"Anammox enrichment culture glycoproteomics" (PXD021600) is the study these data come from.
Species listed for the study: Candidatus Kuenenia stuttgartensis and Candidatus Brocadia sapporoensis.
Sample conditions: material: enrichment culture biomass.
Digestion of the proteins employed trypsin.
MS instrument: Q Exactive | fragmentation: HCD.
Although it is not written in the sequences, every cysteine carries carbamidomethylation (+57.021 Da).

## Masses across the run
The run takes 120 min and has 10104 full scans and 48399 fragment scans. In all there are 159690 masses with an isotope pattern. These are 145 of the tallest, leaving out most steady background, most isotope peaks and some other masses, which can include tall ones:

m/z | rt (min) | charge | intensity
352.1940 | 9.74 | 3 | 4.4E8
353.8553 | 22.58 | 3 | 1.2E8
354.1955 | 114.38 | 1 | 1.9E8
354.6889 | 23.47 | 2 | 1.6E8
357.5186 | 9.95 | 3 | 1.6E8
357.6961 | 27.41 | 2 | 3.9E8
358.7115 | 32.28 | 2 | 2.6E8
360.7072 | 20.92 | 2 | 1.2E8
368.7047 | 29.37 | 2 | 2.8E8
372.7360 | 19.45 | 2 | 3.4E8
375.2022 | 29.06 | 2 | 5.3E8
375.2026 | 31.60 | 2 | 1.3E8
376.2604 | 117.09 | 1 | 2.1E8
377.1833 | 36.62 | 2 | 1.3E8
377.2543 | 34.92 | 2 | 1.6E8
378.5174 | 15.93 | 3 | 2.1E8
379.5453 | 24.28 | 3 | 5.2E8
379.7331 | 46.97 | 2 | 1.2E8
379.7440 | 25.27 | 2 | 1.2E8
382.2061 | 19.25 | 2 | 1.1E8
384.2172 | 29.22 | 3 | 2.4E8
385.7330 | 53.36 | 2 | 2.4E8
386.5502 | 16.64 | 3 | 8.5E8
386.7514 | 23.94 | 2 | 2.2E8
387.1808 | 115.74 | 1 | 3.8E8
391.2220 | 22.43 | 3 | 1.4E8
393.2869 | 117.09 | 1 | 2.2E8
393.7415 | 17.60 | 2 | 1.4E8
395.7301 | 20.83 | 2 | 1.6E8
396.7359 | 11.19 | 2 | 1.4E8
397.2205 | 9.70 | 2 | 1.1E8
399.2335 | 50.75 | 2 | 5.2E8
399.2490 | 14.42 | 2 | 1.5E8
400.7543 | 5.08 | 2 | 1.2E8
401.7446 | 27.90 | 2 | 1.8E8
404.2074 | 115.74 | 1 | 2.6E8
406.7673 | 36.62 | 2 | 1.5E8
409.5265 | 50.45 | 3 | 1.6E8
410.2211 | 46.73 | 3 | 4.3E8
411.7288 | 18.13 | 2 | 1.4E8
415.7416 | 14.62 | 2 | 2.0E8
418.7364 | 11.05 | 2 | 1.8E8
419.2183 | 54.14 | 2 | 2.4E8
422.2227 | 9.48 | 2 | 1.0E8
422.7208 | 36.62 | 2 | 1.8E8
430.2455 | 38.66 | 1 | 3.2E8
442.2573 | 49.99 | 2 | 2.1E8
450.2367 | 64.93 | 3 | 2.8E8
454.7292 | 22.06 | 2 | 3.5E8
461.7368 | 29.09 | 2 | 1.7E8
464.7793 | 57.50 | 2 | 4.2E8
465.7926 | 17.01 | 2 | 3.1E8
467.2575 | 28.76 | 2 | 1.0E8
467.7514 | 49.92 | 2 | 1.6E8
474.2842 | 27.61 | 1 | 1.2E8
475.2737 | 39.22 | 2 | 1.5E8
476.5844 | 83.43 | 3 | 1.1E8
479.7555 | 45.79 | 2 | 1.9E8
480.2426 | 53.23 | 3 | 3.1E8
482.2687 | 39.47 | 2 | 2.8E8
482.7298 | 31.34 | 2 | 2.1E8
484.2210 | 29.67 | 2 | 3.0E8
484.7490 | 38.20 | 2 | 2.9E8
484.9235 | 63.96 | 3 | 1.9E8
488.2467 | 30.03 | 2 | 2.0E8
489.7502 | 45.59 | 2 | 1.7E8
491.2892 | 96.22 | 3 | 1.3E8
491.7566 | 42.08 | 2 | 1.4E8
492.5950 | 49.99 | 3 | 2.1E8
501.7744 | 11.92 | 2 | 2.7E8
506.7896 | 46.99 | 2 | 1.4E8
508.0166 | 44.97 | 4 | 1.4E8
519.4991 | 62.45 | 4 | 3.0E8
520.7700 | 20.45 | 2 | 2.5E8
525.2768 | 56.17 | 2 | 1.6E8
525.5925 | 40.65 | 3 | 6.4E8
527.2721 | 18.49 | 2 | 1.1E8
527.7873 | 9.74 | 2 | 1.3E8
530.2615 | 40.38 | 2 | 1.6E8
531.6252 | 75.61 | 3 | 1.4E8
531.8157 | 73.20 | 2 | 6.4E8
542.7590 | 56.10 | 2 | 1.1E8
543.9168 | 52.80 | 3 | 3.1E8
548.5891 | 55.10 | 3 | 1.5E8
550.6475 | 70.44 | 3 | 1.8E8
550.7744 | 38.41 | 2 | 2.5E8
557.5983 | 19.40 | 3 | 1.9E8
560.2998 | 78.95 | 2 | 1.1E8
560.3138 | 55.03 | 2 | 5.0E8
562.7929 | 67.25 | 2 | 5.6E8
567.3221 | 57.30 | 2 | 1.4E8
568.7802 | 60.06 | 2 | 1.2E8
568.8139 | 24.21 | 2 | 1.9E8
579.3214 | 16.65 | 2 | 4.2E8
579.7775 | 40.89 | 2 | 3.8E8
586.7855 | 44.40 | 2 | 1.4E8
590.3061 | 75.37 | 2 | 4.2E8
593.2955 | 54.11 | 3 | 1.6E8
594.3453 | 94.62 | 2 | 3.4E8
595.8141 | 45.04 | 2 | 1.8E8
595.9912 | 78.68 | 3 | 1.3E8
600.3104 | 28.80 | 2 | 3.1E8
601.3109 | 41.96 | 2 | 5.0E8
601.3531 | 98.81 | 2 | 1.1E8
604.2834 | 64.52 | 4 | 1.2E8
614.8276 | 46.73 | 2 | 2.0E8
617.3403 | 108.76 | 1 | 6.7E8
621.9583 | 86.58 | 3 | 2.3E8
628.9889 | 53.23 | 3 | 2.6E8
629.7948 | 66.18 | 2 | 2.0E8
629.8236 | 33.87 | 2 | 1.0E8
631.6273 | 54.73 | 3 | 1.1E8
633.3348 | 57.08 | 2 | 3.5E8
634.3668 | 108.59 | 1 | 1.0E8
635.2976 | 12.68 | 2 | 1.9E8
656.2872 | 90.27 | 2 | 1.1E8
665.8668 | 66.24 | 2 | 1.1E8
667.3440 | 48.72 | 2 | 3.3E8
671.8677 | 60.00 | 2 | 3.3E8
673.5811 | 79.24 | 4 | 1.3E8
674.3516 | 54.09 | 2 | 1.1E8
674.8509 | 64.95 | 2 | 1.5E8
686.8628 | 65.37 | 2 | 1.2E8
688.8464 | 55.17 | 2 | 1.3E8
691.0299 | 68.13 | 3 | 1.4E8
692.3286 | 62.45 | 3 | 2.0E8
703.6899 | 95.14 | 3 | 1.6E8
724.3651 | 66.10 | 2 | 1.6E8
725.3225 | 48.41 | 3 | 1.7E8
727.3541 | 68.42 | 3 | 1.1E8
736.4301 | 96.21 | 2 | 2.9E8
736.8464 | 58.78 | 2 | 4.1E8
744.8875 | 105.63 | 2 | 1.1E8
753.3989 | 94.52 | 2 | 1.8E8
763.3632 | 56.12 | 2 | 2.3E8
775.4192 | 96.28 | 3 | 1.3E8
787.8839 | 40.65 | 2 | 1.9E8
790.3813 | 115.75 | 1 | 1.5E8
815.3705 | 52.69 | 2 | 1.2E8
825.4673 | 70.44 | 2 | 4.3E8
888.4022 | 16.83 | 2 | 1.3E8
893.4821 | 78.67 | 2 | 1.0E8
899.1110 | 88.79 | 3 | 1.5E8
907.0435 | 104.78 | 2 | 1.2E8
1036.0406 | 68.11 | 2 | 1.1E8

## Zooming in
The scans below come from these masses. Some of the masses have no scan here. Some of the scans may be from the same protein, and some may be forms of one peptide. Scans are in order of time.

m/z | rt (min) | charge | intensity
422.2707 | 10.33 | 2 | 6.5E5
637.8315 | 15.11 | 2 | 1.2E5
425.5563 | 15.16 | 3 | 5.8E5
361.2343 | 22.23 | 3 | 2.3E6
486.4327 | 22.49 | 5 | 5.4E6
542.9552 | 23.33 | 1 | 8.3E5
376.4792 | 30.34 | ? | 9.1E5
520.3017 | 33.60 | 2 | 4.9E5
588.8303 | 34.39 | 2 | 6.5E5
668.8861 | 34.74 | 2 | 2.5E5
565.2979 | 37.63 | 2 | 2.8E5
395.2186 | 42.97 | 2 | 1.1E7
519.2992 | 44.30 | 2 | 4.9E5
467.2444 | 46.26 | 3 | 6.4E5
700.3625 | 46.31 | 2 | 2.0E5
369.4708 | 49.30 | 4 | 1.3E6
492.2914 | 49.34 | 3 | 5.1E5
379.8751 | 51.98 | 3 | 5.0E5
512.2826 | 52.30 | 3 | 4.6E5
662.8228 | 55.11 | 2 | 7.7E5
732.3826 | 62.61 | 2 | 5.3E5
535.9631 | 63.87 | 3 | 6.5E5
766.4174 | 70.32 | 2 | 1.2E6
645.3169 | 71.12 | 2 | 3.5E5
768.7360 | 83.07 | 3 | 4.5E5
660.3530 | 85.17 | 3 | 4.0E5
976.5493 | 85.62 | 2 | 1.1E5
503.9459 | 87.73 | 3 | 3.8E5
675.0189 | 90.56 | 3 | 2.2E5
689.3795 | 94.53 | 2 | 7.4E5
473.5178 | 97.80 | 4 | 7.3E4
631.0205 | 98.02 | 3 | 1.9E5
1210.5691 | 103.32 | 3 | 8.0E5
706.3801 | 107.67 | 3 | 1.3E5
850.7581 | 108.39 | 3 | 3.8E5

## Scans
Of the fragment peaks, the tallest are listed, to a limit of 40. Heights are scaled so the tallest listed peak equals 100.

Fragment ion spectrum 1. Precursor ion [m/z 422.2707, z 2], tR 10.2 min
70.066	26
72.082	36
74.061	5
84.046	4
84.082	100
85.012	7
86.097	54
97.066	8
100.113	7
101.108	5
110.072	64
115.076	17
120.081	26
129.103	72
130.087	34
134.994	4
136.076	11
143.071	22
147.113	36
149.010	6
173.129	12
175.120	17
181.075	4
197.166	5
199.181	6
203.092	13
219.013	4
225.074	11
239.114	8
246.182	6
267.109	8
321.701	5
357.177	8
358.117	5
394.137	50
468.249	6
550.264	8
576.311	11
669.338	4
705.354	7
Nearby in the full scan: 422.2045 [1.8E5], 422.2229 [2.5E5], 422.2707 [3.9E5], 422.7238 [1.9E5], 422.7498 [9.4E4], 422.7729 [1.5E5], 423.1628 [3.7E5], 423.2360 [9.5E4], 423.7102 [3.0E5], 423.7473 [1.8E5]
ID: KIENIVK (confidence 75%) or anything else (confidence 25%)
What each peak is:
70.066	26 ?
72.082	36 imm(V)
74.061	5 ?
84.046	4 imm(E-H2O)
84.082	100 imm(K-NH3)
85.012	7 ?
86.097	54 imm(L/I)
97.066	8 ?
100.113	7 ?
101.108	5 a1
110.072	64 ?
115.076	17 ?
120.081	26 ?
129.103	72 y1-H2O
130.087	34 y1-NH3
134.994	4 ?
136.076	11 ?
143.071	22 ?
147.113	36 y1
149.010	6 ?
173.129	12 ?
175.120	17 ?
181.075	4 ?
197.166	5 ?
199.181	6 ?
203.092	13 ?
219.013	4 ?
225.074	11 ?
239.114	8 ?
246.182	6 y2
267.109	8 ?
321.701	5 ?
357.177	8 int. IEN
358.117	5 ?
394.137	50 ?
468.249	6 b4-NH3
550.264	8 ?
576.311	11 ?
669.338	4 ?
705.354	7 ?

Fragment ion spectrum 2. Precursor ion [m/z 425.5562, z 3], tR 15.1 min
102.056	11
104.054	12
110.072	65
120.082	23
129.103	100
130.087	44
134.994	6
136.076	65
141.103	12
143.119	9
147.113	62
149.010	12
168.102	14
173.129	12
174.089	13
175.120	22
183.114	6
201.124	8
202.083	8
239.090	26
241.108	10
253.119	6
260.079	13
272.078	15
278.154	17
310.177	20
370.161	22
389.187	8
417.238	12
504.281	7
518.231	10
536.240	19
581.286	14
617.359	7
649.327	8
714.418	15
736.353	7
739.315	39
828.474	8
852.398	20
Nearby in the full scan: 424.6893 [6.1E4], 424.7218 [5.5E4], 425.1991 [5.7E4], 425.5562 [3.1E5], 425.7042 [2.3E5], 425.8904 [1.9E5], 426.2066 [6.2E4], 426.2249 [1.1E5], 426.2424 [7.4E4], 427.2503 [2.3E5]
ID: LGGRHESDIYK (confidence 90%)
What each peak is:
102.056	11 imm(E)
104.054	12 ?
110.072	65 imm(H)
120.082	23 ?
129.103	100 y1-H2O
130.087	44 y1-NH3
134.994	6 ?
136.076	65 imm(Y)
141.103	12 ?
143.119	9 a2
147.113	62 y1
149.010	12 ?
168.102	14 ?
173.129	12 ?
174.089	13 ?
175.120	22 ?
183.114	6 ?
201.124	8 ?
202.083	8 ?
239.090	26 ?
241.108	10 ?
253.119	6 ?
260.079	13 ?
272.078	15 ?
278.154	17 ?
310.177	20 y2
370.161	22 ?
389.187	8 ?
417.238	12 ?
504.281	7 ?
518.231	10 ?
536.240	19 ?
581.286	14 y10 2+
617.359	7 ?
649.327	8 ?
714.418	15 ?
736.353	7 y6-H2O
739.315	39 ?
828.474	8 ?
852.398	20 b8

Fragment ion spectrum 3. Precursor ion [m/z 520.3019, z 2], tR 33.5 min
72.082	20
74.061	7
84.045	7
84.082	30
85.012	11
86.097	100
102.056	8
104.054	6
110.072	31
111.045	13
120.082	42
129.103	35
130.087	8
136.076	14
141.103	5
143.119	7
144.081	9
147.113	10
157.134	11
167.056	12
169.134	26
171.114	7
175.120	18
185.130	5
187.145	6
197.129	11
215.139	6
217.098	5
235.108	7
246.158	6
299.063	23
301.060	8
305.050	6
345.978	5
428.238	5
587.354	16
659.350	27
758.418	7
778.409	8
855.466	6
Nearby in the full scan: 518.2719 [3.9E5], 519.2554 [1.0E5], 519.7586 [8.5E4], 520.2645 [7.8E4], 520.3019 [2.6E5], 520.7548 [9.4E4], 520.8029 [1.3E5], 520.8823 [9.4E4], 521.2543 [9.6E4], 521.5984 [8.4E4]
ID: IAPVGINEAR (confidence 99%)
What each peak is:
72.082	20 imm(V)
74.061	7 ?
84.045	7 imm(E-H2O)
84.082	30 ?
85.012	11 ?
86.097	100 imm(L/I)
102.056	8 imm(E)
104.054	6 ?
110.072	31 ?
111.045	13 ?
120.082	42 ?
129.103	35 ?
130.087	8 ?
136.076	14 ?
141.103	5 ?
143.119	7 ?
144.081	9 ?
147.113	10 ?
157.134	11 a2
167.056	12 ?
169.134	26 ?
171.114	7 ?
175.120	18 y1
185.130	5 b2
187.145	6 ?
197.129	11 ?
215.139	6 ?
217.098	5 ?
235.108	7 ?
246.158	6 y2
299.063	23 ?
301.060	8 ?
305.050	6 ?
345.978	5 ?
428.238	5 y8 2+
587.354	16 ?
659.350	27 y6
758.418	7 y7
778.409	8 ?
855.466	6 y8

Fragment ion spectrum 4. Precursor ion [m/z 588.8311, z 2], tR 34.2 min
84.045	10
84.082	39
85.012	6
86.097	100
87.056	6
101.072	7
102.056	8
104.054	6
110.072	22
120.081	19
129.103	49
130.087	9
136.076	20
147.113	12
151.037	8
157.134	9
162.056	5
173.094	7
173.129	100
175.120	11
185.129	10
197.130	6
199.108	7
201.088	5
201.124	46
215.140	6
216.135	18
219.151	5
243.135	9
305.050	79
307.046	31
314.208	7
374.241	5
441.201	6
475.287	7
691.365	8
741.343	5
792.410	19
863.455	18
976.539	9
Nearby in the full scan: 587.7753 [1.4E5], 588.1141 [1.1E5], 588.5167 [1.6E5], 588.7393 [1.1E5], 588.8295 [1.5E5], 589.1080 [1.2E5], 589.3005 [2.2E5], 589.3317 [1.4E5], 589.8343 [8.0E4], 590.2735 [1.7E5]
ID: SIIATSETGAVK (confidence 99%)
What each peak is:
84.045	10 imm(E-H2O)
84.082	39 imm(K-NH3)
85.012	6 ?
86.097	100 imm(L/I)
87.056	6 ?
101.072	7 ?
102.056	8 imm(E)
104.054	6 ?
110.072	22 ?
120.081	19 ?
129.103	49 y1-H2O
130.087	9 y1-NH3
136.076	20 ?
147.113	12 y1
151.037	8 ?
157.134	9 int. IA-CO
162.056	5 ?
173.094	7 int. AT
173.129	100 a2
175.120	11 ?
185.129	10 int. IA
197.130	6 ?
199.108	7 ?
201.088	5 ?
201.124	46 b2
215.140	6 ?
216.135	18 ?
219.151	5 ?
243.135	9 ?
305.050	79 ?
307.046	31 ?
314.208	7 b3
374.241	5 y4
441.201	6 ?
475.287	7 y5
691.365	8 y7
741.343	5 ?
792.410	19 y8
863.455	18 y9
976.539	9 y10

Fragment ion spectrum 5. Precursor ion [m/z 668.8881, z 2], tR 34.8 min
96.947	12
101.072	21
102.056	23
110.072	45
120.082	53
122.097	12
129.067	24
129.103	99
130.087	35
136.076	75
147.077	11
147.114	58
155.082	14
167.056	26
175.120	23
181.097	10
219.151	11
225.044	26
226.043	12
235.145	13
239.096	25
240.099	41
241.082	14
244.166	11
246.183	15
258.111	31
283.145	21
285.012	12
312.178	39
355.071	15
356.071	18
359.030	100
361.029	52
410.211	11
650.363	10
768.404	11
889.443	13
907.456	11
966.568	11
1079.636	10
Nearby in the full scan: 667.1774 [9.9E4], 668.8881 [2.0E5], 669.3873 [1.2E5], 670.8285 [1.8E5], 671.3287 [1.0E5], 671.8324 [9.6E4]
ID: EQLGTAHAVIAVK (confidence 90%)
What each peak is:
96.947	12 ?
101.072	21 imm(Q)
102.056	23 a1
110.072	45 imm(H)
120.082	53 ?
122.097	12 ?
129.067	24 ?
129.103	99 y1-H2O
130.087	35 y1-NH3
136.076	75 ?
147.077	11 ?
147.114	58 y1
155.082	14 ?
167.056	26 ?
175.120	23 ?
181.097	10 ?
219.151	11 ?
225.044	26 ?
226.043	12 ?
235.145	13 ?
239.096	25 ?
240.099	41 b2-H2O
241.082	14 b2-NH3
244.166	11 ?
246.183	15 y2
258.111	31 b2
283.145	21 ?
285.012	12 ?
312.178	39 ?
355.071	15 ?
356.071	18 ?
359.030	100 ?
361.029	52 ?
410.211	11 b4-H2O
650.363	10 ?
768.404	11 ?
889.443	13 b9-H2O
907.456	11 b9
966.568	11 y10
1079.636	10 y11

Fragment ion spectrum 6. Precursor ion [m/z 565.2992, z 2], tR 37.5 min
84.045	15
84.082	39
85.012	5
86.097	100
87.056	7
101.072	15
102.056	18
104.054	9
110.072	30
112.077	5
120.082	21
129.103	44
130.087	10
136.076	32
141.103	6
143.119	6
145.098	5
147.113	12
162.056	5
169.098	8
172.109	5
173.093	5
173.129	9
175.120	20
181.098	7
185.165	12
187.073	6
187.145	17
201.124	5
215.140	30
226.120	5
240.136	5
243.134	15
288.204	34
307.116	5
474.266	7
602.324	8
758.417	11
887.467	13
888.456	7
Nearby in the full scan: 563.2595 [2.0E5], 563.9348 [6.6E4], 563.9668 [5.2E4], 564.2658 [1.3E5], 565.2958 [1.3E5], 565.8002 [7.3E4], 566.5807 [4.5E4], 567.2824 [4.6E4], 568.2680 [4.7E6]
ID: LEEGVQADLR (confidence 99%)
What each peak is:
84.045	15 imm(E-H2O)
84.082	39 ?
85.012	5 ?
86.097	100 imm(L/I)
87.056	7 ?
101.072	15 imm(Q)
102.056	18 imm(E)
104.054	9 ?
110.072	30 ?
112.077	5 ?
120.082	21 ?
129.103	44 ?
130.087	10 ?
136.076	32 ?
141.103	6 ?
143.119	6 ?
145.098	5 ?
147.113	12 ?
162.056	5 ?
169.098	8 ?
172.109	5 ?
173.093	5 ?
173.129	9 ?
175.120	20 y1
181.098	7 ?
185.165	12 ?
187.073	6 ?
187.145	17 ?
201.124	5 ?
215.140	30 a2
226.120	5 ?
240.136	5 ?
243.134	15 b2
288.204	34 y2
307.116	5 ?
474.266	7 y4
602.324	8 y5
758.417	11 y7
887.467	13 y8
888.456	7 ?

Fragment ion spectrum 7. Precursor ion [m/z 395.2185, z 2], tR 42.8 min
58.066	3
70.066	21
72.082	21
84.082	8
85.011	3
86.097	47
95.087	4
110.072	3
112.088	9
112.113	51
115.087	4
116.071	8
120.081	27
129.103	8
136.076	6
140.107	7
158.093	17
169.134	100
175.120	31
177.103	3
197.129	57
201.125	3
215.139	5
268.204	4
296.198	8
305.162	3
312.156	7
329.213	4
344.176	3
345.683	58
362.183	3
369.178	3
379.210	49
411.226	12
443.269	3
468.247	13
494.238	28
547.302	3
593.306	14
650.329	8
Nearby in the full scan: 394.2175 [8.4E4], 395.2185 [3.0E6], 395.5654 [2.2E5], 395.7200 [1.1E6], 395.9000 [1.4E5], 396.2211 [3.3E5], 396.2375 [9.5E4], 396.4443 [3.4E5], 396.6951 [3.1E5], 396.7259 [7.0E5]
ID: unidentified

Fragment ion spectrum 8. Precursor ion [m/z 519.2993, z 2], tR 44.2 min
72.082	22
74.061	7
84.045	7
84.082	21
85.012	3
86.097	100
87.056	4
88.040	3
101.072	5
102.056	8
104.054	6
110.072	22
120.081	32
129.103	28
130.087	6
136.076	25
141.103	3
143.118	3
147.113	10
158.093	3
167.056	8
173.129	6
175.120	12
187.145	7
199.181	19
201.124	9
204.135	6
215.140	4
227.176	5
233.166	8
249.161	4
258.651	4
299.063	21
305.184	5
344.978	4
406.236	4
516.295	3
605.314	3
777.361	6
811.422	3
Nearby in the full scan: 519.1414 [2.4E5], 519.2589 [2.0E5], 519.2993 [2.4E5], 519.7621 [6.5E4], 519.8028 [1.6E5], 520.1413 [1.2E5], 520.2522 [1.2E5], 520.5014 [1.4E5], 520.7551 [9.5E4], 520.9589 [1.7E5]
ID: IIEYITTGK (confidence 99%)
What each peak is:
72.082	22 ?
74.061	7 imm(T)
84.045	7 imm(E-H2O)
84.082	21 imm(K-NH3)
85.012	3 ?
86.097	100 imm(L/I)
87.056	4 ?
88.040	3 ?
101.072	5 ?
102.056	8 imm(E)
104.054	6 ?
110.072	22 ?
120.081	32 ?
129.103	28 y1-H2O
130.087	6 y1-NH3
136.076	25 imm(Y)
141.103	3 ?
143.118	3 ?
147.113	10 y1
158.093	3 ?
167.056	8 ?
173.129	6 ?
175.120	12 ?
187.145	7 ?
199.181	19 a2
201.124	9 ?
204.135	6 y2
215.140	4 ?
227.176	5 b2
233.166	8 ?
249.161	4 ?
258.651	4 ?
299.063	21 ?
305.184	5 y3
344.978	4 ?
406.236	4 y4
516.295	3 ?
605.314	3 ?
777.361	6 ?
811.422	3 y7

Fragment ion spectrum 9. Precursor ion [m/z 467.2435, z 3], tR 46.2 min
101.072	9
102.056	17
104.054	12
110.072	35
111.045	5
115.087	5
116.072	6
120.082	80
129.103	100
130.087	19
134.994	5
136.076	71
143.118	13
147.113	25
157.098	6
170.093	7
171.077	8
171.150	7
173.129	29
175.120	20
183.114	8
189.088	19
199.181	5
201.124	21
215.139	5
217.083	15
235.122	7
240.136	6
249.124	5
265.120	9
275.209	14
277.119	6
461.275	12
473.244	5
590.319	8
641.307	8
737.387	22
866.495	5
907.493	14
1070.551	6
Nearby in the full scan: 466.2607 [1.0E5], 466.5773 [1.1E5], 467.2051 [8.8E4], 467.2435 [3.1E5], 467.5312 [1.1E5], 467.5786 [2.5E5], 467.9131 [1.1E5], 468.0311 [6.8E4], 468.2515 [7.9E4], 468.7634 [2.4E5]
ID: ISEYGIFEGEKK (confidence 99%)
What each peak is:
101.072	9 ?
102.056	17 imm(E)
104.054	12 ?
110.072	35 ?
111.045	5 ?
115.087	5 ?
116.072	6 ?
120.082	80 imm(F)
129.103	100 y1-H2O
130.087	19 y1-NH3
134.994	5 ?
136.076	71 imm(Y)
143.118	13 ?
147.113	25 y1
157.098	6 ?
170.093	7 ?
171.077	8 ?
171.150	7 ?
173.129	29 a2
175.120	20 ?
183.114	8 b2-H2O
189.088	19 int. SE-CO
199.181	5 ?
201.124	21 b2
215.139	5 ?
217.083	15 int. SE
235.122	7 ?
240.136	6 ?
249.124	5 int. FE-CO
265.120	9 ?
275.209	14 y2
277.119	6 int. FE
461.275	12 y4
473.244	5 ?
590.319	8 y5
641.307	8 ?
737.387	22 y6
866.495	5 ?
907.493	14 y8
1070.551	6 y9

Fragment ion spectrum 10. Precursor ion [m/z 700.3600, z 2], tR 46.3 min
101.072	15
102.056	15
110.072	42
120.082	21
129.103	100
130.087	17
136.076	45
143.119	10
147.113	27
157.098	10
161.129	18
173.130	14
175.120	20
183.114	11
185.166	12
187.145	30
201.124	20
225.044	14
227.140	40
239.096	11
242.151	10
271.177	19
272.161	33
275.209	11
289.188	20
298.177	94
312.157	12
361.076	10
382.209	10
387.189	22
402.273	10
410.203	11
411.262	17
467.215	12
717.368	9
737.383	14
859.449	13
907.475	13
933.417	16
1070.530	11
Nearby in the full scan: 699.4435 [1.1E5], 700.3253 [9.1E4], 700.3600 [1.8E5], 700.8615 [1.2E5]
The same neutral mass as scan 9, in a different charge state and at about the same time. Shared peaks include scan 9's b2, y1, y2 and y6.
ID: ISEYGIFEGEKK (confidence 90%)
What each peak is:
101.072	15 ?
102.056	15 imm(E)
110.072	42 ?
120.082	21 imm(F)
129.103	100 y1-H2O
130.087	17 y1-NH3
136.076	45 imm(Y)
143.119	10 ?
147.113	27 y1
157.098	10 ?
161.129	18 ?
173.130	14 a2
175.120	20 ?
183.114	11 b2-H2O
185.166	12 ?
187.145	30 ?
201.124	20 b2
225.044	14 ?
227.140	40 ?
239.096	11 ?
242.151	10 ?
271.177	19 ?
272.161	33 ?
275.209	11 y2
289.188	20 ?
298.177	94 ?
312.157	12 b3-H2O
361.076	10 ?
382.209	10 ?
387.189	22 ?
402.273	10 ?
410.203	11 ?
411.262	17 ?
467.215	12 ?
717.368	9 ?
737.383	14 y6
859.449	13 ?
907.475	13 ?
933.417	16 ?
1070.530	11 ?

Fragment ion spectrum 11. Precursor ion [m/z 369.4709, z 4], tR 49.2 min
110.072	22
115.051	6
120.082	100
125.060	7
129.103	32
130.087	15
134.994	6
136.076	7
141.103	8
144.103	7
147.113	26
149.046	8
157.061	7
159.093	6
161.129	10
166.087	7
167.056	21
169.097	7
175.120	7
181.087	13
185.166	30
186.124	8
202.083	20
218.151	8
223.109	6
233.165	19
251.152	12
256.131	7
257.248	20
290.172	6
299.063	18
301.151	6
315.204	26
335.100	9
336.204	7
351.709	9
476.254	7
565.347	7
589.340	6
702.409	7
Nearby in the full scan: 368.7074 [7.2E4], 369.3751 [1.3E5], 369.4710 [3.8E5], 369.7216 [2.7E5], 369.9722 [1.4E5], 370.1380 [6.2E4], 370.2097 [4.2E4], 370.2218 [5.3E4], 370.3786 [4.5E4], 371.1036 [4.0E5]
ID: VISNVFLHLHPAK (confidence 90%)
What each peak is:
110.072	22 imm(H)
115.051	6 ?
120.082	100 imm(F)
125.060	7 ?
129.103	32 y1-H2O
130.087	15 y1-NH3
134.994	6 ?
136.076	7 ?
141.103	8 int. PA-CO
144.103	7 ?
147.113	26 y1
149.046	8 ?
157.061	7 ?
159.093	6 ?
161.129	10 ?
166.087	7 ?
167.056	21 ?
169.097	7 int. PA
175.120	7 ?
181.087	13 ?
185.166	30 a2
186.124	8 ?
202.083	20 int. SN
218.151	8 y2
223.109	6 ?
233.165	19 ?
251.152	12 int. LH
256.131	7 ?
257.248	20 ?
290.172	6 ?
299.063	18 ?
301.151	6 int. SNV
315.204	26 y3
335.100	9 ?
336.204	7 ?
351.709	9 y6 2+
476.254	7 ?
565.347	7 y5
589.340	6 ?
702.409	7 y6

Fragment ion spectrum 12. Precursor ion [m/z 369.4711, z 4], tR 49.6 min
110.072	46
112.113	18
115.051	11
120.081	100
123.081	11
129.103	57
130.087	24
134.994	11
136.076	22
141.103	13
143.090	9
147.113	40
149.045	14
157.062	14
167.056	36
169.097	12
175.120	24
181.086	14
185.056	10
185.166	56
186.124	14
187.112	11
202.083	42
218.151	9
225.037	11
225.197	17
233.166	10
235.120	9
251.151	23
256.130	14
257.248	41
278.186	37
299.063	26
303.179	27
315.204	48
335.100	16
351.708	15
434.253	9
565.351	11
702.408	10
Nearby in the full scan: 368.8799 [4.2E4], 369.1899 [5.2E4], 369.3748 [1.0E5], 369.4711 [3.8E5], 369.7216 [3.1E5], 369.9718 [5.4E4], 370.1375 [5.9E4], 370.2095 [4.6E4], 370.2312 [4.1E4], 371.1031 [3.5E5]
Same precursor as scan 11 and at about the same time. Recurring here: that scan's y1, y2, y3, y5, y6 and y6 2+.
ID: VISNVFLHLHPAK (confidence 90%)
What each peak is:
110.072	46 imm(H)
112.113	18 ?
115.051	11 ?
120.081	100 imm(F)
123.081	11 ?
129.103	57 y1-H2O
130.087	24 y1-NH3
134.994	11 ?
136.076	22 ?
141.103	13 ?
143.090	9 ?
147.113	40 y1
149.045	14 ?
157.062	14 ?
167.056	36 ?
169.097	12 ?
175.120	24 ?
181.086	14 ?
185.056	10 ?
185.166	56 a2
186.124	14 ?
187.112	11 ?
202.083	42 ?
218.151	9 y2
225.037	11 ?
225.197	17 ?
233.166	10 ?
235.120	9 ?
251.151	23 ?
256.130	14 ?
257.248	41 ?
278.186	37 ?
299.063	26 ?
303.179	27 ?
315.204	48 y3
335.100	16 ?
351.708	15 y6 2+
434.253	9 y4-H2O
565.351	11 y5
702.408	10 y6

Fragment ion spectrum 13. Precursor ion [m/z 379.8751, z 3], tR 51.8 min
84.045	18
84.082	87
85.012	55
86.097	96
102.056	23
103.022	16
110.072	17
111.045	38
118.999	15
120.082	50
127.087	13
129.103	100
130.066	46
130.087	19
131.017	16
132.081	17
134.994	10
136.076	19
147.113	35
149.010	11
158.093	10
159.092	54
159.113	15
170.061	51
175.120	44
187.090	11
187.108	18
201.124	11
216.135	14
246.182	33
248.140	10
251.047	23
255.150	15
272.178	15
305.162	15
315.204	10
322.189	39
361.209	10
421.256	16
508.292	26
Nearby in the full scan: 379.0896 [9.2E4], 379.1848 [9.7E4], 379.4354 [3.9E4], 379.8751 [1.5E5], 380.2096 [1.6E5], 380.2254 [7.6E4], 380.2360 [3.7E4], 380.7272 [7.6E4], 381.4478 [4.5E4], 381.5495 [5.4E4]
ID: SKVWESVFR (confidence 99%)
What each peak is:
84.045	18 imm(E-H2O)
84.082	87 imm(K-NH3)
85.012	55 ?
86.097	96 ?
102.056	23 imm(E)
103.022	16 ?
110.072	17 ?
111.045	38 ?
118.999	15 ?
120.082	50 imm(F)
127.087	13 ?
129.103	100 ?
130.066	46 ?
130.087	19 ?
131.017	16 ?
132.081	17 ?
134.994	10 ?
136.076	19 ?
147.113	35 ?
149.010	11 ?
158.093	10 y1-NH3
159.092	54 imm(W)
159.113	15 ?
170.061	51 ?
175.120	44 y1
187.090	11 ?
187.108	18 ?
201.124	11 ?
216.135	14 b2
246.182	33 ?
248.140	10 ?
251.047	23 ?
255.150	15 ?
272.178	15 ?
305.162	15 y2-NH3
315.204	10 b3
322.189	39 y2
361.209	10 ?
421.256	16 y3
508.292	26 y4

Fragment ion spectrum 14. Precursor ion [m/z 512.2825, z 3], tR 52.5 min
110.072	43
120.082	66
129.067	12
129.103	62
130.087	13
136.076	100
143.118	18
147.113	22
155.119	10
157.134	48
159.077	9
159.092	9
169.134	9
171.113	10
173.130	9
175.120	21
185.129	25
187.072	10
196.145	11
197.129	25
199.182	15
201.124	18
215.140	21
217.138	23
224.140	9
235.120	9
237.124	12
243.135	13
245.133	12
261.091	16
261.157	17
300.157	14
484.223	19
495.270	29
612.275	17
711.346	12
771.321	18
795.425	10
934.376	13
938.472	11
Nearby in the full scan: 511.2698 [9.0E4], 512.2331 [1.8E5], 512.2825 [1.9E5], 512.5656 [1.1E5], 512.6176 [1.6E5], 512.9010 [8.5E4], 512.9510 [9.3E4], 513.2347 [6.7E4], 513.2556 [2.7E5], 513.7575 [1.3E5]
ID: ALLEGLSEVQPHNK (confidence 85%) or anything else (confidence 15%)
What each peak is:
110.072	43 imm(H)
120.082	66 ?
129.067	12 ?
129.103	62 y1-H2O
130.087	13 y1-NH3
136.076	100 ?
143.118	18 ?
147.113	22 y1
155.119	10 ?
157.134	48 a2
159.077	9 ?
159.092	9 ?
169.134	9 ?
171.113	10 ?
173.130	9 ?
175.120	21 ?
185.129	25 b2
187.072	10 ?
196.145	11 ?
197.129	25 ?
199.182	15 ?
201.124	18 ?
215.140	21 ?
217.138	23 ?
224.140	9 ?
235.120	9 ?
237.124	12 ?
243.135	13 ?
245.133	12 ?
261.091	16 ?
261.157	17 y2
300.157	14 int. LEG
484.223	19 ?
495.270	29 y4
612.275	17 ?
711.346	12 ?
771.321	18 ?
795.425	10 b8-H2O
934.376	13 ?
938.472	11 y8

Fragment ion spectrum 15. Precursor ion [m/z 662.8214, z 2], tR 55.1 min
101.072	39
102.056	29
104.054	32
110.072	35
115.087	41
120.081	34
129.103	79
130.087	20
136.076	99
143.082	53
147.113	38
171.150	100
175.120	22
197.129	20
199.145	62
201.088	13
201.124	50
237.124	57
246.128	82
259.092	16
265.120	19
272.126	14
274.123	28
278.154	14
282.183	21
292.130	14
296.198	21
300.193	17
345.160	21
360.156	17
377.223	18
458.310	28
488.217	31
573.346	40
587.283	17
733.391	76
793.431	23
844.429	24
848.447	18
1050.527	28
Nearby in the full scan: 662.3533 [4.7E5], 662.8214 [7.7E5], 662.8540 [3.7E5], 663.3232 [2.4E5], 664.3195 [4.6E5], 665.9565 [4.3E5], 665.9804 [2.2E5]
ID: AAEEMGYPVVMK (confidence 99%)
What each peak is:
101.072	39 ?
102.056	29 imm(E)
104.054	32 imm(M)
110.072	35 ?
115.087	41 a2
120.081	34 ?
129.103	79 y1-H2O
130.087	20 y1-NH3
136.076	99 imm(Y)
143.082	53 b2
147.113	38 y1
171.150	100 ?
175.120	22 ?
197.129	20 ?
199.145	62 ?
201.088	13 ?
201.124	50 ?
237.124	57 ?
246.128	82 ?
259.092	16 ?
265.120	19 ?
272.126	14 b3
274.123	28 ?
278.154	14 y2
282.183	21 ?
292.130	14 ?
296.198	21 int. PVV
300.193	17 ?
345.160	21 ?
360.156	17 ?
377.223	18 y3
458.310	28 ?
488.217	31 ?
573.346	40 y5
587.283	17 ?
733.391	76 ?
793.431	23 y7
844.429	24 ?
848.447	18 ?
1050.527	28 ?

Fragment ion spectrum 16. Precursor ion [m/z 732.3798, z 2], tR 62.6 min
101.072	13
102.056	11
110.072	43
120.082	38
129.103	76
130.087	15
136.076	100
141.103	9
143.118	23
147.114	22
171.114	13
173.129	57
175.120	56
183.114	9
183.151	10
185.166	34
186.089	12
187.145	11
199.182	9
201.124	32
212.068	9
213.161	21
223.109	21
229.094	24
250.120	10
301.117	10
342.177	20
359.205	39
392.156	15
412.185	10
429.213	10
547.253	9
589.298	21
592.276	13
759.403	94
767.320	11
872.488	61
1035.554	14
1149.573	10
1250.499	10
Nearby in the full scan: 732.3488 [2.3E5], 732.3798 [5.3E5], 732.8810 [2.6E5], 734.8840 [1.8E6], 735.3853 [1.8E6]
ID: SLNNYIGITEPSR (confidence 99%)
What each peak is:
101.072	13 ?
102.056	11 imm(E)
110.072	43 ?
120.082	38 ?
129.103	76 ?
130.087	15 ?
136.076	100 imm(Y)
141.103	9 ?
143.118	23 int. IG-CO
147.114	22 ?
171.114	13 int. IG
173.129	57 a2
175.120	56 y1
183.114	9 b2-H2O
183.151	10 ?
185.166	34 ?
186.089	12 ?
187.145	11 ?
199.182	9 ?
201.124	32 b2
212.068	9 ?
213.161	21 ?
223.109	21 ?
229.094	24 int. NN
250.120	10 ?
301.117	10 ?
342.177	20 y3-NH3
359.205	39 y3
392.156	15 int. NNY
412.185	10 b4-NH3
429.213	10 b4
547.253	9 ?
589.298	21 y5
592.276	13 b5
759.403	94 y7
767.320	11 ?
872.488	61 y8
1035.554	14 y9
1149.573	10 ?
1250.499	10 ?

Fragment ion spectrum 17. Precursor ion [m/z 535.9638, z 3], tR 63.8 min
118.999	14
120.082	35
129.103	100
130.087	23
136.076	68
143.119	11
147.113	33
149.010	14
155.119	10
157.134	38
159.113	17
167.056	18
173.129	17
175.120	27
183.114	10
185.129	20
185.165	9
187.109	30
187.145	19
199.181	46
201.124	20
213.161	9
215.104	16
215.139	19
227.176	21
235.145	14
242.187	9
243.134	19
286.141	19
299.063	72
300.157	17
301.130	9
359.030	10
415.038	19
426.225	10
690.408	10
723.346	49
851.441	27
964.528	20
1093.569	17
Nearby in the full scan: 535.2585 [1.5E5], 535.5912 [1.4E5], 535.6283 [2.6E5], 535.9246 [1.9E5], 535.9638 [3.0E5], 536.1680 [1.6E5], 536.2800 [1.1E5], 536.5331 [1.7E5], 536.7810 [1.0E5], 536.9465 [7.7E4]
ID: IADVLELKGENTFR as its M+1 isotope (confidence 99%)
What each peak is:
118.999	14 ?
120.082	35 imm(F)
129.103	100 ?
130.087	23 ?
136.076	68 ?
143.119	11 ?
147.113	33 ?
149.010	14 ?
155.119	10 ?
157.134	38 a2
159.113	17 ?
167.056	18 ?
173.129	17 ?
175.120	27 y1
183.114	10 ?
185.129	20 b2
185.165	9 ?
187.109	30 ?
187.145	19 ?
199.181	46 ?
201.124	20 ?
213.161	9 ?
215.104	16 ?
215.139	19 ?
227.176	21 ?
235.145	14 ?
242.187	9 ?
243.134	19 ?
286.141	19 int. ADV
299.063	72 ?
300.157	17 b3
301.130	9 ?
359.030	10 ?
415.038	19 ?
426.225	10 y7 2+
690.408	10 ?
723.346	49 y6
851.441	27 y7
964.528	20 y8
1093.569	17 y9

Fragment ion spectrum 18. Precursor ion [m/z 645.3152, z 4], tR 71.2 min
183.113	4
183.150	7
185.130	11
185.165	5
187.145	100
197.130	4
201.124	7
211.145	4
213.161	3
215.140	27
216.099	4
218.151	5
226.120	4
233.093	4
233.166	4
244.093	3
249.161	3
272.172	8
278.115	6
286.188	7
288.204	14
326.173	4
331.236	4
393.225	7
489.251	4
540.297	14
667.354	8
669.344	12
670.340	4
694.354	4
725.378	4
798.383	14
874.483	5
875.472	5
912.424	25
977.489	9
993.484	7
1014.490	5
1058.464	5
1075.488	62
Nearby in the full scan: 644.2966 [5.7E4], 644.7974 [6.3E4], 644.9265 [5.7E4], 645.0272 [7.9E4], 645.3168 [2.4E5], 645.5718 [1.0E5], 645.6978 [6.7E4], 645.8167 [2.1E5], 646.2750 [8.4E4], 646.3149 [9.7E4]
ID: STPLLGHEGPFGEQ[+0.9840]LGMTAHNDIR (confidence 25%) or STPLLGHEGPFGEQLGMTAHNDIR as its M+1 isotope (confidence 10%) or anything else (confidence 65%)
Deamidation and a 13C precursor both add about 1 Da.
What each peak is (first sequence):
183.113	4 ?
183.150	7 ?
185.130	11 ?
185.165	5 ?
187.145	100 ?
197.130	4 ?
201.124	7 ?
211.145	4 ?
213.161	3 ?
215.140	27 ?
216.099	4 ?
218.151	5 ?
226.120	4 ?
233.093	4 ?
233.166	4 ?
244.093	3 ?
249.161	3 ?
272.172	8 ?
278.115	6 ?
286.188	7 ?
288.204	14 y2
326.173	4 ?
331.236	4 ?
393.225	7 ?
489.251	4 ?
540.297	14 ?
667.354	8 ?
669.344	12 ?
670.340	4 ?
694.354	4 ?
725.378	4 y6
798.383	14 ?
874.483	5 ?
875.472	5 ?
912.424	25 ?
977.489	9 ?
993.484	7 ?
1014.490	5 y9
1058.464	5 ?
1075.488	62 ?

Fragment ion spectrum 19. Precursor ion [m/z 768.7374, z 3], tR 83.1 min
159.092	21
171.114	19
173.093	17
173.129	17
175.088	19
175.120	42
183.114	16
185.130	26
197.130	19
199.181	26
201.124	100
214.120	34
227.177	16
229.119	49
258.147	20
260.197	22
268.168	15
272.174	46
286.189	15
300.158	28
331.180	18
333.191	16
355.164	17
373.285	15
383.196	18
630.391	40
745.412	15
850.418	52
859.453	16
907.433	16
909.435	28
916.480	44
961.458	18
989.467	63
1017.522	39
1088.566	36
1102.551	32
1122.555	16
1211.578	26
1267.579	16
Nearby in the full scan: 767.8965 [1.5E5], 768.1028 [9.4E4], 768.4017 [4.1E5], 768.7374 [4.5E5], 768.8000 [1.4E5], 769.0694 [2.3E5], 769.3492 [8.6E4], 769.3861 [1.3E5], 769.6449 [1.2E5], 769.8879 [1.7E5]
ID: MKETVGDIDILATGNDGAEIIK as its M+1 isotope (confidence 90%)
What each peak is:
159.092	21 ?
171.114	19 ?
173.093	17 ?
173.129	17 ?
175.088	19 ?
175.120	42 ?
183.114	16 ?
185.130	26 ?
197.130	19 ?
199.181	26 ?
201.124	100 ?
214.120	34 ?
227.177	16 ?
229.119	49 ?
258.147	20 int. TVG
260.197	22 y2
268.168	15 ?
272.174	46 ?
286.189	15 ?
300.158	28 ?
331.180	18 ?
333.191	16 ?
355.164	17 ?
373.285	15 y3
383.196	18 ?
630.391	40 y6
745.412	15 y7
850.418	52 ?
859.453	16 y8
907.433	16 ?
909.435	28 ?
916.480	44 y9
961.458	18 ?
989.467	63 b9
1017.522	39 y10
1088.566	36 y11
1102.551	32 b10
1122.555	16 ?
1211.578	26 ?
1267.579	16 ?

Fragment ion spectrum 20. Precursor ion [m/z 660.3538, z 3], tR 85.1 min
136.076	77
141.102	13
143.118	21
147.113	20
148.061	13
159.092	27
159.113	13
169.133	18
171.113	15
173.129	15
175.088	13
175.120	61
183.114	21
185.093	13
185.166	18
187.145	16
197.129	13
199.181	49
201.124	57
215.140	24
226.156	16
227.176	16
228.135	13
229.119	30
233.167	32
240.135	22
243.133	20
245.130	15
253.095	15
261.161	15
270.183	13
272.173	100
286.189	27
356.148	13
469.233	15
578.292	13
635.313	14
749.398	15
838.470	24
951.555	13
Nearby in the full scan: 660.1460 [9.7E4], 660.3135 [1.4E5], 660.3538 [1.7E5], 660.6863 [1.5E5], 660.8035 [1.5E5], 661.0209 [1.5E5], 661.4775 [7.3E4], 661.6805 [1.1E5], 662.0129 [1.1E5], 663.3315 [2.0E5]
ID: IIQKPEEIIDVIDHSTE (confidence 65%) or anything else (confidence 35%)
What each peak is:
136.076	77 ?
141.102	13 ?
143.118	21 ?
147.113	20 ?
148.061	13 y1
159.092	27 ?
159.113	13 ?
169.133	18 ?
171.113	15 ?
173.129	15 ?
175.088	13 ?
175.120	61 ?
183.114	21 ?
185.093	13 ?
185.166	18 ?
187.145	16 ?
197.129	13 ?
199.181	49 a2
201.124	57 ?
215.140	24 ?
226.156	16 ?
227.176	16 b2
228.135	13 ?
229.119	30 ?
233.167	32 b4-H2O 2+
240.135	22 ?
243.133	20 ?
245.130	15 ?
253.095	15 ?
261.161	15 ?
270.183	13 ?
272.173	100 ?
286.189	27 ?
356.148	13 ?
469.233	15 ?
578.292	13 ?
635.313	14 ?
749.398	15 ?
838.470	24 b7
951.555	13 b8

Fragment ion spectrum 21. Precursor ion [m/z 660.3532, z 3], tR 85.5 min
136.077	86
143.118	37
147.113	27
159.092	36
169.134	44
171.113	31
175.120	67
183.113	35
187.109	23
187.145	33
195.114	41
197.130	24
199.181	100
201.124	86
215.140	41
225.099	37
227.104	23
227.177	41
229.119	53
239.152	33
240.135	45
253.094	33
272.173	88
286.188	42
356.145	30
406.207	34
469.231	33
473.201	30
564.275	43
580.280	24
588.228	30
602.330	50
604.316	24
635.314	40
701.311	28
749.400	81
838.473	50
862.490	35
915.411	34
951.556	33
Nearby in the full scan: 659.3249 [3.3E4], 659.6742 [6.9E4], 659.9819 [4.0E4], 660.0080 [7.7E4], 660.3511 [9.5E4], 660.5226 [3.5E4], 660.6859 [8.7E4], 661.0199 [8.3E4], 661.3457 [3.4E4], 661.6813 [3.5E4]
ID: IIQKPEEIIDVIDHSTE (confidence 90%)
What each peak is:
136.077	86 ?
143.118	37 ?
147.113	27 ?
159.092	36 ?
169.134	44 ?
171.113	31 ?
175.120	67 ?
183.113	35 ?
187.109	23 ?
187.145	33 ?
195.114	41 ?
197.130	24 ?
199.181	100 a2
201.124	86 ?
215.140	41 ?
225.099	37 ?
227.104	23 ?
227.177	41 b2
229.119	53 ?
239.152	33 ?
240.135	45 ?
253.094	33 ?
272.173	88 ?
286.188	42 ?
356.145	30 int. PEE
406.207	34 ?
469.231	33 int. PEEI
473.201	30 y4
564.275	43 ?
580.280	24 ?
588.228	30 y5
602.330	50 ?
604.316	24 ?
635.314	40 ?
701.311	28 y6
749.400	81 ?
838.473	50 b7
862.490	35 ?
915.411	34 y8
951.556	33 b8

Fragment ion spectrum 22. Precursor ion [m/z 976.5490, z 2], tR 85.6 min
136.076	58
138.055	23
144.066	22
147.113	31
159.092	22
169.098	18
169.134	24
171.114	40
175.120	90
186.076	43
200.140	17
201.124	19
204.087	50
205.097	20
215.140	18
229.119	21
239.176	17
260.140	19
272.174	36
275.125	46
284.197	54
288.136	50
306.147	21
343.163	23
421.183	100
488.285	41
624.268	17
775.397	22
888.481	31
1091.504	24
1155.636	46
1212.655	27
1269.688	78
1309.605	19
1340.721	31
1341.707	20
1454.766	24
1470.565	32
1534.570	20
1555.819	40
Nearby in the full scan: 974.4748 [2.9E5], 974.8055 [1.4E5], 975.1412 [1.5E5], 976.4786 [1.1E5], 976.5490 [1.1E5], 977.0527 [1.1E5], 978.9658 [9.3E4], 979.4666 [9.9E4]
ID: VALITNAGGPGIIATDAIER (confidence 99%)
What each peak is:
136.076	58 ?
138.055	23 ?
144.066	22 ?
147.113	31 ?
159.092	22 ?
169.098	18 ?
169.134	24 ?
171.114	40 b2
175.120	90 y1
186.076	43 ?
200.140	17 ?
201.124	19 ?
204.087	50 ?
205.097	20 ?
215.140	18 ?
229.119	21 ?
239.176	17 ?
260.140	19 ?
272.174	36 ?
275.125	46 ?
284.197	54 b3
288.136	50 ?
306.147	21 ?
343.163	23 ?
421.183	100 ?
488.285	41 y4
624.268	17 ?
775.397	22 y7
888.481	31 y8
1091.504	24 ?
1155.636	46 y11
1212.655	27 y12
1269.688	78 y13
1309.605	19 ?
1340.721	31 y14
1341.707	20 ?
1454.766	24 y15
1470.565	32 ?
1534.570	20 ?
1555.819	40 y16

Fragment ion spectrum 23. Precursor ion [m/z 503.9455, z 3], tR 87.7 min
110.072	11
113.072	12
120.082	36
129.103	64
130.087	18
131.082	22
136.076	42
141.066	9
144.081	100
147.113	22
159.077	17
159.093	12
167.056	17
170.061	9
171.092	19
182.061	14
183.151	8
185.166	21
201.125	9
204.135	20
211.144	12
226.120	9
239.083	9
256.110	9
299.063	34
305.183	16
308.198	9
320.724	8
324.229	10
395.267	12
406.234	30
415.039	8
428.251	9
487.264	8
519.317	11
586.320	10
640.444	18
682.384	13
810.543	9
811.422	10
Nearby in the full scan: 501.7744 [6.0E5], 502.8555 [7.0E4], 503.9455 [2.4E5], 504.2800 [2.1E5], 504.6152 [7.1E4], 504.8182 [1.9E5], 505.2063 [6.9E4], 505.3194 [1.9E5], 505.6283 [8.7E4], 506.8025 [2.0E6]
Against scan 8, this peptide measures about 472.23 Da heavier. The peaks in common include scan 8's y1, y2, y3, y4 and y7.
ID: GTADKIIEYITTGK (confidence 99%)
What each peak is:
110.072	11 ?
113.072	12 ?
120.082	36 ?
129.103	64 y1-H2O
130.087	18 y1-NH3
131.082	22 a2
136.076	42 imm(Y)
141.066	9 b2-H2O
144.081	100 ?
147.113	22 y1
159.077	17 b2
159.093	12 ?
167.056	17 ?
170.061	9 ?
171.092	19 ?
182.061	14 ?
183.151	8 ?
185.166	21 ?
201.125	9 ?
204.135	20 y2
211.144	12 ?
226.120	9 ?
239.083	9 ?
256.110	9 ?
299.063	34 ?
305.183	16 y3
308.198	9 ?
320.724	8 ?
324.229	10 ?
395.267	12 ?
406.234	30 y4
415.039	8 ?
428.251	9 int. ADKI
487.264	8 ?
519.317	11 y5
586.320	10 b6
640.444	18 ?
682.384	13 y6
810.543	9 ?
811.422	10 y7

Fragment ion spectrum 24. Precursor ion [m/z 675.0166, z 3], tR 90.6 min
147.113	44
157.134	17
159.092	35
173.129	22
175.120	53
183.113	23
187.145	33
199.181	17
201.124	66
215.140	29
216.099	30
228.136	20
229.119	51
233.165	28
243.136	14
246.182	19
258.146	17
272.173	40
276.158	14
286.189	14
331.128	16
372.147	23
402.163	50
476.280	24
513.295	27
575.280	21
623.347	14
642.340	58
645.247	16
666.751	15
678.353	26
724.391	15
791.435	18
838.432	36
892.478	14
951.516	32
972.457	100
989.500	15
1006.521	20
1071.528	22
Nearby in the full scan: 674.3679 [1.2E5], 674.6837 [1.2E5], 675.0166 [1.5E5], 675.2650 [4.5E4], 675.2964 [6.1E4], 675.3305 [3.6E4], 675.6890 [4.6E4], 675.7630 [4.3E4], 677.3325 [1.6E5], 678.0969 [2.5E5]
ID: RGWLESQDVINTFSLEK as its M+1 isotope (confidence 99%)
What each peak is:
147.113	44 y1
157.134	17 ?
159.092	35 imm(W)
173.129	22 ?
175.120	53 ?
183.113	23 ?
187.145	33 ?
199.181	17 ?
201.124	66 ?
215.140	29 ?
216.099	30 ?
228.136	20 ?
229.119	51 ?
233.165	28 ?
243.136	14 ?
246.182	19 ?
258.146	17 y2-H2O
272.173	40 ?
276.158	14 y2
286.189	14 ?
331.128	16 int. SQD
372.147	23 ?
402.163	50 ?
476.280	24 y4
513.295	27 b4
575.280	21 ?
623.347	14 y5
642.340	58 b5
645.247	16 ?
666.751	15 ?
678.353	26 ?
724.391	15 y6
791.435	18 ?
838.432	36 y7
892.478	14 ?
951.516	32 y8
972.457	100 b8
989.500	15 ?
1006.521	20 ?
1071.528	22 b9

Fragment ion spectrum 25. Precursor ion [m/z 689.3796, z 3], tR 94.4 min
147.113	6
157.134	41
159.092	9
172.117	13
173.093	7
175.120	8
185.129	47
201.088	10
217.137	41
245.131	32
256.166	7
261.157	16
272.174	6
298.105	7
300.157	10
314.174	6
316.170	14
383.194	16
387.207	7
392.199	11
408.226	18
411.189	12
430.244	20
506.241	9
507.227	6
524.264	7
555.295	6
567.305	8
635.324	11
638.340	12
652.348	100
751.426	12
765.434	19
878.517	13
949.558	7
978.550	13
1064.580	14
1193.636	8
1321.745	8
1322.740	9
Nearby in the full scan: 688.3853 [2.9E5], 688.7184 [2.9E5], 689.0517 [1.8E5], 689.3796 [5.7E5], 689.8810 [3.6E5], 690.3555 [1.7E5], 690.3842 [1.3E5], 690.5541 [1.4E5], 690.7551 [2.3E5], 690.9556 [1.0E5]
ID: MIAAIQN[+0.9840]PFVNIIAHPTGR as its M+2 isotope (confidence 60%) or MIAAIQ[+0.9840]NPFVNIIAHPTGR as its M+2 isotope (confidence 20%) or MIAAIQNPFVNIIAHPTGR as its M+3 isotope (confidence 5%)
Deamidation and a 13C precursor both add about 1 Da.
What each peak is (first sequence):
147.113	6 ?
157.134	41 ?
159.092	9 ?
172.117	13 ?
173.093	7 ?
175.120	8 y1
185.129	47 ?
201.088	10 ?
217.137	41 a2
245.131	32 b2
256.166	7 int. IAA
261.157	16 ?
272.174	6 ?
298.105	7 ?
300.157	10 ?
314.174	6 ?
316.170	14 b3
383.194	16 ?
387.207	7 b4
392.199	11 ?
408.226	18 ?
411.189	12 ?
430.244	20 y4
506.241	9 ?
507.227	6 ?
524.264	7 ?
555.295	6 ?
567.305	8 y5
635.324	11 ?
638.340	12 y6
652.348	100 ?
751.426	12 y7
765.434	19 ?
878.517	13 ?
949.558	7 ?
978.550	13 y9
1064.580	14 ?
1193.636	8 ?
1321.745	8 y12
1322.740	9 y12 isotope

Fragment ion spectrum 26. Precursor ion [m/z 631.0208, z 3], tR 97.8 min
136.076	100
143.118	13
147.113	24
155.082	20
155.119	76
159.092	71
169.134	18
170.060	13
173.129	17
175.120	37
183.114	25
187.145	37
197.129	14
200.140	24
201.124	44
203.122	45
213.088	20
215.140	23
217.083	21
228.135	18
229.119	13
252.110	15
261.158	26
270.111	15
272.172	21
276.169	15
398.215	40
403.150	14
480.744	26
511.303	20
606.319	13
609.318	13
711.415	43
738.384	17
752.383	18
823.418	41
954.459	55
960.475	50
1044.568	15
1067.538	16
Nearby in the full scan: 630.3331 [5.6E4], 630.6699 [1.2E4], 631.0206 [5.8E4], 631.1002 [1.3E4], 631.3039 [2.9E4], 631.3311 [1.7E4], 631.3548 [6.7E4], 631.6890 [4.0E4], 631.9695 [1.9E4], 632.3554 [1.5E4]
ID: KGEFYLTDIISILHNK (confidence 99%)
What each peak is:
136.076	100 imm(Y)
143.118	13 ?
147.113	24 y1
155.082	20 ?
155.119	76 ?
159.092	71 ?
169.134	18 ?
170.060	13 ?
173.129	17 ?
175.120	37 ?
183.114	25 ?
187.145	37 ?
197.129	14 ?
200.140	24 ?
201.124	44 ?
203.122	45 ?
213.088	20 ?
215.140	23 ?
217.083	21 ?
228.135	18 ?
229.119	13 ?
252.110	15 ?
261.158	26 y2
270.111	15 ?
272.172	21 ?
276.169	15 ?
398.215	40 y3
403.150	14 ?
480.744	26 ?
511.303	20 y4
606.319	13 ?
609.318	13 ?
711.415	43 y6
738.384	17 b6
752.383	18 ?
823.418	41 ?
954.459	55 b8
960.475	50 ?
1044.568	15 ?
1067.538	16 b9

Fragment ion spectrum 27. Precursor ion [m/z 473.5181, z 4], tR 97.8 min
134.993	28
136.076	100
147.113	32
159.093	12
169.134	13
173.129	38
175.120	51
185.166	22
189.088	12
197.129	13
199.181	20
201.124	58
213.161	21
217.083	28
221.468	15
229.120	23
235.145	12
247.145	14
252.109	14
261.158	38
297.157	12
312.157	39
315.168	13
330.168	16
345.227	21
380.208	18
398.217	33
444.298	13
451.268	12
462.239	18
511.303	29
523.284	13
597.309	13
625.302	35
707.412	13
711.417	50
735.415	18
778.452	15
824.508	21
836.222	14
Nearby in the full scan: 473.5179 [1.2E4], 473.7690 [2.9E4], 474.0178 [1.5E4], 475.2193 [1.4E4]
Same neutral mass as scan 26, in a different charge state and at about the same time. Recurring here: scan 26's y1, y2, y3, y4 and y6.
ID: KGEFYLTDIISILHNK (confidence 99%)
What each peak is:
134.993	28 ?
136.076	100 imm(Y)
147.113	32 y1
159.093	12 ?
169.134	13 ?
173.129	38 ?
175.120	51 ?
185.166	22 ?
189.088	12 ?
197.129	13 ?
199.181	20 ?
201.124	58 ?
213.161	21 ?
217.083	28 ?
221.468	15 ?
229.120	23 ?
235.145	12 ?
247.145	14 ?
252.109	14 ?
261.158	38 y2
297.157	12 b3-H2O
312.157	39 int. LTD-H2O
315.168	13 b3
330.168	16 int. LTD
345.227	21 ?
380.208	18 y3-H2O
398.217	33 y3
444.298	13 ?
451.268	12 int. SILH
462.239	18 b4
511.303	29 y4
523.284	13 ?
597.309	13 a5
625.302	35 b5
707.412	13 ?
711.417	50 y6
735.415	18 ?
778.452	15 ?
824.508	21 y7
836.222	14 ?

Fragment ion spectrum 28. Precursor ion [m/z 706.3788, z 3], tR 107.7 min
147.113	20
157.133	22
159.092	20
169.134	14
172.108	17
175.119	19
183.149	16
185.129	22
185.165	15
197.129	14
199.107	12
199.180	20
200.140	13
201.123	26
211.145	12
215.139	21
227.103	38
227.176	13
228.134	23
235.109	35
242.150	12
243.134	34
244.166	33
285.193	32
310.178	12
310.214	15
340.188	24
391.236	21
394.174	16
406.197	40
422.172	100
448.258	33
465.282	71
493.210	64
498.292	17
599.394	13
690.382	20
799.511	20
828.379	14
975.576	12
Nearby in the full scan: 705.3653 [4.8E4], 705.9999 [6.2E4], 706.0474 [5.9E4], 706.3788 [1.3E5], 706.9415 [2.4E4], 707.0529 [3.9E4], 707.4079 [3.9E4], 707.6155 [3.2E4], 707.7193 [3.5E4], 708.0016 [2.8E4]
ID: DFPEIIEMDINPLVVFPK as its M+1 isotope (confidence 55%) or anything else (confidence 45%)
What each peak is:
147.113	20 y1
157.133	22 ?
159.092	20 ?
169.134	14 ?
172.108	17 ?
175.119	19 ?
183.149	16 ?
185.129	22 ?
185.165	15 ?
197.129	14 ?
199.107	12 ?
199.180	20 ?
200.140	13 ?
201.123	26 ?
211.145	12 ?
215.139	21 ?
227.103	38 ?
227.176	13 ?
228.134	23 ?
235.109	35 a2
242.150	12 ?
243.134	34 ?
244.166	33 y2
285.193	32 ?
310.178	12 ?
310.214	15 ?
340.188	24 ?
391.236	21 y3
394.174	16 ?
406.197	40 ?
422.172	100 ?
448.258	33 ?
465.282	71 ?
493.210	64 ?
498.292	17 ?
599.394	13 ?
690.382	20 ?
799.511	20 y7
828.379	14 ?
975.576	12 ?

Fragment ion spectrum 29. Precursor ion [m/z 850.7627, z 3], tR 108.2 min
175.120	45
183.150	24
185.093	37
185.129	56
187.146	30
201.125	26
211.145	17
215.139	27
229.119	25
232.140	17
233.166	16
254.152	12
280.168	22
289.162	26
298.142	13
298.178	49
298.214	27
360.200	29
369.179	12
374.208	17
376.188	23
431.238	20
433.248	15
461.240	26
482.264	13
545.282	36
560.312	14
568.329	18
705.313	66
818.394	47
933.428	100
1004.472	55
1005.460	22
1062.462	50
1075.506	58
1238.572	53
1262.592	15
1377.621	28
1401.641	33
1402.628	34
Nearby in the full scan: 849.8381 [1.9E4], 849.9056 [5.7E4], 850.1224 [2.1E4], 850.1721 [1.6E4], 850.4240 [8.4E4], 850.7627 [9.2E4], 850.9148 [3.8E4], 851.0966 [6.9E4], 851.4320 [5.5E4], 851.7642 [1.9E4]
ID: AIIFDLDGTLIDSLEDLCNAANR as its M+1 isotope (confidence 99%)
What each peak is:
175.120	45 y1
183.150	24 ?
185.093	37 ?
185.129	56 b2
187.146	30 int. TL-CO
201.125	26 int. SL
211.145	17 ?
215.139	27 int. TL
229.119	25 int. DL
232.140	17 ?
233.166	16 ?
254.152	12 ?
280.168	22 ?
289.162	26 y2
298.142	13 ?
298.178	49 ?
298.214	27 b3
360.200	29 y3
369.179	12 ?
374.208	17 ?
376.188	23 int. IFD
431.238	20 y4
433.248	15 ?
461.240	26 ?
482.264	13 ?
545.282	36 y5
560.312	14 b5
568.329	18 ?
705.313	66 y6
818.394	47 y7
933.428	100 y8
1004.472	55 ?
1005.460	22 ?
1062.462	50 y9
1075.506	58 ?
1238.572	53 ?
1262.592	15 y11
1377.621	28 y12
1401.641	33 ?
1402.628	34 ?

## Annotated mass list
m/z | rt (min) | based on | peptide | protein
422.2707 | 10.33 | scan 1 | KIENIVK (uncertain) | polX, if the peptide is right
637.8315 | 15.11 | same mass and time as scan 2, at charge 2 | LGGRHESDIYK | polX
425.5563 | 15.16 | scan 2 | LGGRHESDIYK | polX
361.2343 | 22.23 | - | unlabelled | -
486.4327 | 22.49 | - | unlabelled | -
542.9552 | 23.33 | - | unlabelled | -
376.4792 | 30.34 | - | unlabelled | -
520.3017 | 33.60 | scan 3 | IAPVGINEAR | acetyl-CoA
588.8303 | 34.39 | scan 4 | SIIATSETGAVK | acetyl-CoA
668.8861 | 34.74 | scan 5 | EQLGTAHAVIAVK | glmU
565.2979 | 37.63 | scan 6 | LEEGVQADLR | polX
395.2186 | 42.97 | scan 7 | unlabelled | -
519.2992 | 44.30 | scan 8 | IIEYITTGK | polX
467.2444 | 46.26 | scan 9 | ISEYGIFEGEKK | polX
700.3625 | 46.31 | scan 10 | ISEYGIFEGEKK | polX
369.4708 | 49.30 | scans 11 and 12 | VISNVFLHLHPAK | petB
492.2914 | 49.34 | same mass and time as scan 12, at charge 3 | VISNVFLHLHPAK | petB
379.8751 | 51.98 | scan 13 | SKVWESVFR | petB
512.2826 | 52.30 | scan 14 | ALLEGLSEVQPHNK | glmU
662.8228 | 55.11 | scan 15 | AAEEMGYPVVMK | acetyl-CoA
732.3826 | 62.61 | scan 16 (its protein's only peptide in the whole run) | SLNNYIGITEPSR | tyrS (rests on one peptide)
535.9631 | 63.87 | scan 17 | IADVLELKGENTFR as its M+1 isotope | polX
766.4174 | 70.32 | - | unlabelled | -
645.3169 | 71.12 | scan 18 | STPLLGHEGPFGEQ[+0.9840]LGMTAHNDIR (only a guess) | petB, if the peptide is right
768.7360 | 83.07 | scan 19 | MKETVGDIDILATGNDGAEIIK as its M+1 isotope | polX
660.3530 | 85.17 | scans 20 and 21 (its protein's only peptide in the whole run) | IIQKPEEIIDVIDHSTE | Pgp (rests on one peptide)
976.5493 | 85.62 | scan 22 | VALITNAGGPGIIATDAIER | acetyl-CoA
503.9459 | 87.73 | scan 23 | GTADKIIEYITTGK | polX
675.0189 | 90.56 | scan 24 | RGWLESQDVINTFSLEK as its M+1 isotope | polX
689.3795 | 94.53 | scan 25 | MIAAIQN[+0.9840]PFVNIIAHPTGR as its M+2 isotope (uncertain) | polX
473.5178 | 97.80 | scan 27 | KGEFYLTDIISILHNK | glmU
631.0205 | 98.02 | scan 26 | KGEFYLTDIISILHNK | glmU
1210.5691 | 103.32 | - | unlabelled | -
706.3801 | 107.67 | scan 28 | DFPEIIEMDINPLVVFPK as its M+1 isotope (uncertain) | acetyl-CoA, if the peptide is right
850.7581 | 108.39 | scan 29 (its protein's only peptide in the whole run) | AIIFDLDGTLIDSLEDLCNAANR as its M+1 isotope | Pgp (rests on one peptide)

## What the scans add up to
- Scans 2, 6, 8, 9, 10, 17, 19, 23, 24 and 25: 9 peptides of DNA polymerase beta (polX, Q1Q353, Kuenenia stuttgartiensis). These scans cover residues 13-26, 62-75, 190-211, 234-243, 278-300, 452-470 and 546-562 of its 578 residues. Scan 1 may belong here too.
- Scans 3, 4, 15 and 22: 4 peptides of Acetate-CoA ligase [ADP-forming] I (acetyl-CoA, Q1Q1N5, Kuenenia stuttgartiensis). These scans cover residues 301-320, 503-526 and 619-628 of its 706 residues. Scan 28 may belong here too.
- Scans 5, 14, 26 and 27: 3 peptides of Putative N-acetylglucosamine 1-phosphate uridyltransferase (glmU, Q1Q7H3, Kuenenia stuttgartiensis). These scans cover residues 76-88 and 181-210 of its 323 residues.
- Scans 11, 12 and 13: 2 peptides of Cytochrome b6-like protein (petB, Q1PYR7, Kuenenia stuttgartiensis). These scans cover residues 33-41 and 55-67 of its 275 residues. Scan 18 may belong here too.
- Scans 21 and 29: 2 peptides of phosphoglycolate phosphatase (Pgp, Q1PW94, Kuenenia stuttgartiensis). These scans cover residues 5-27 and 205-221 of its 221 residues. Scan 20 may belong here too.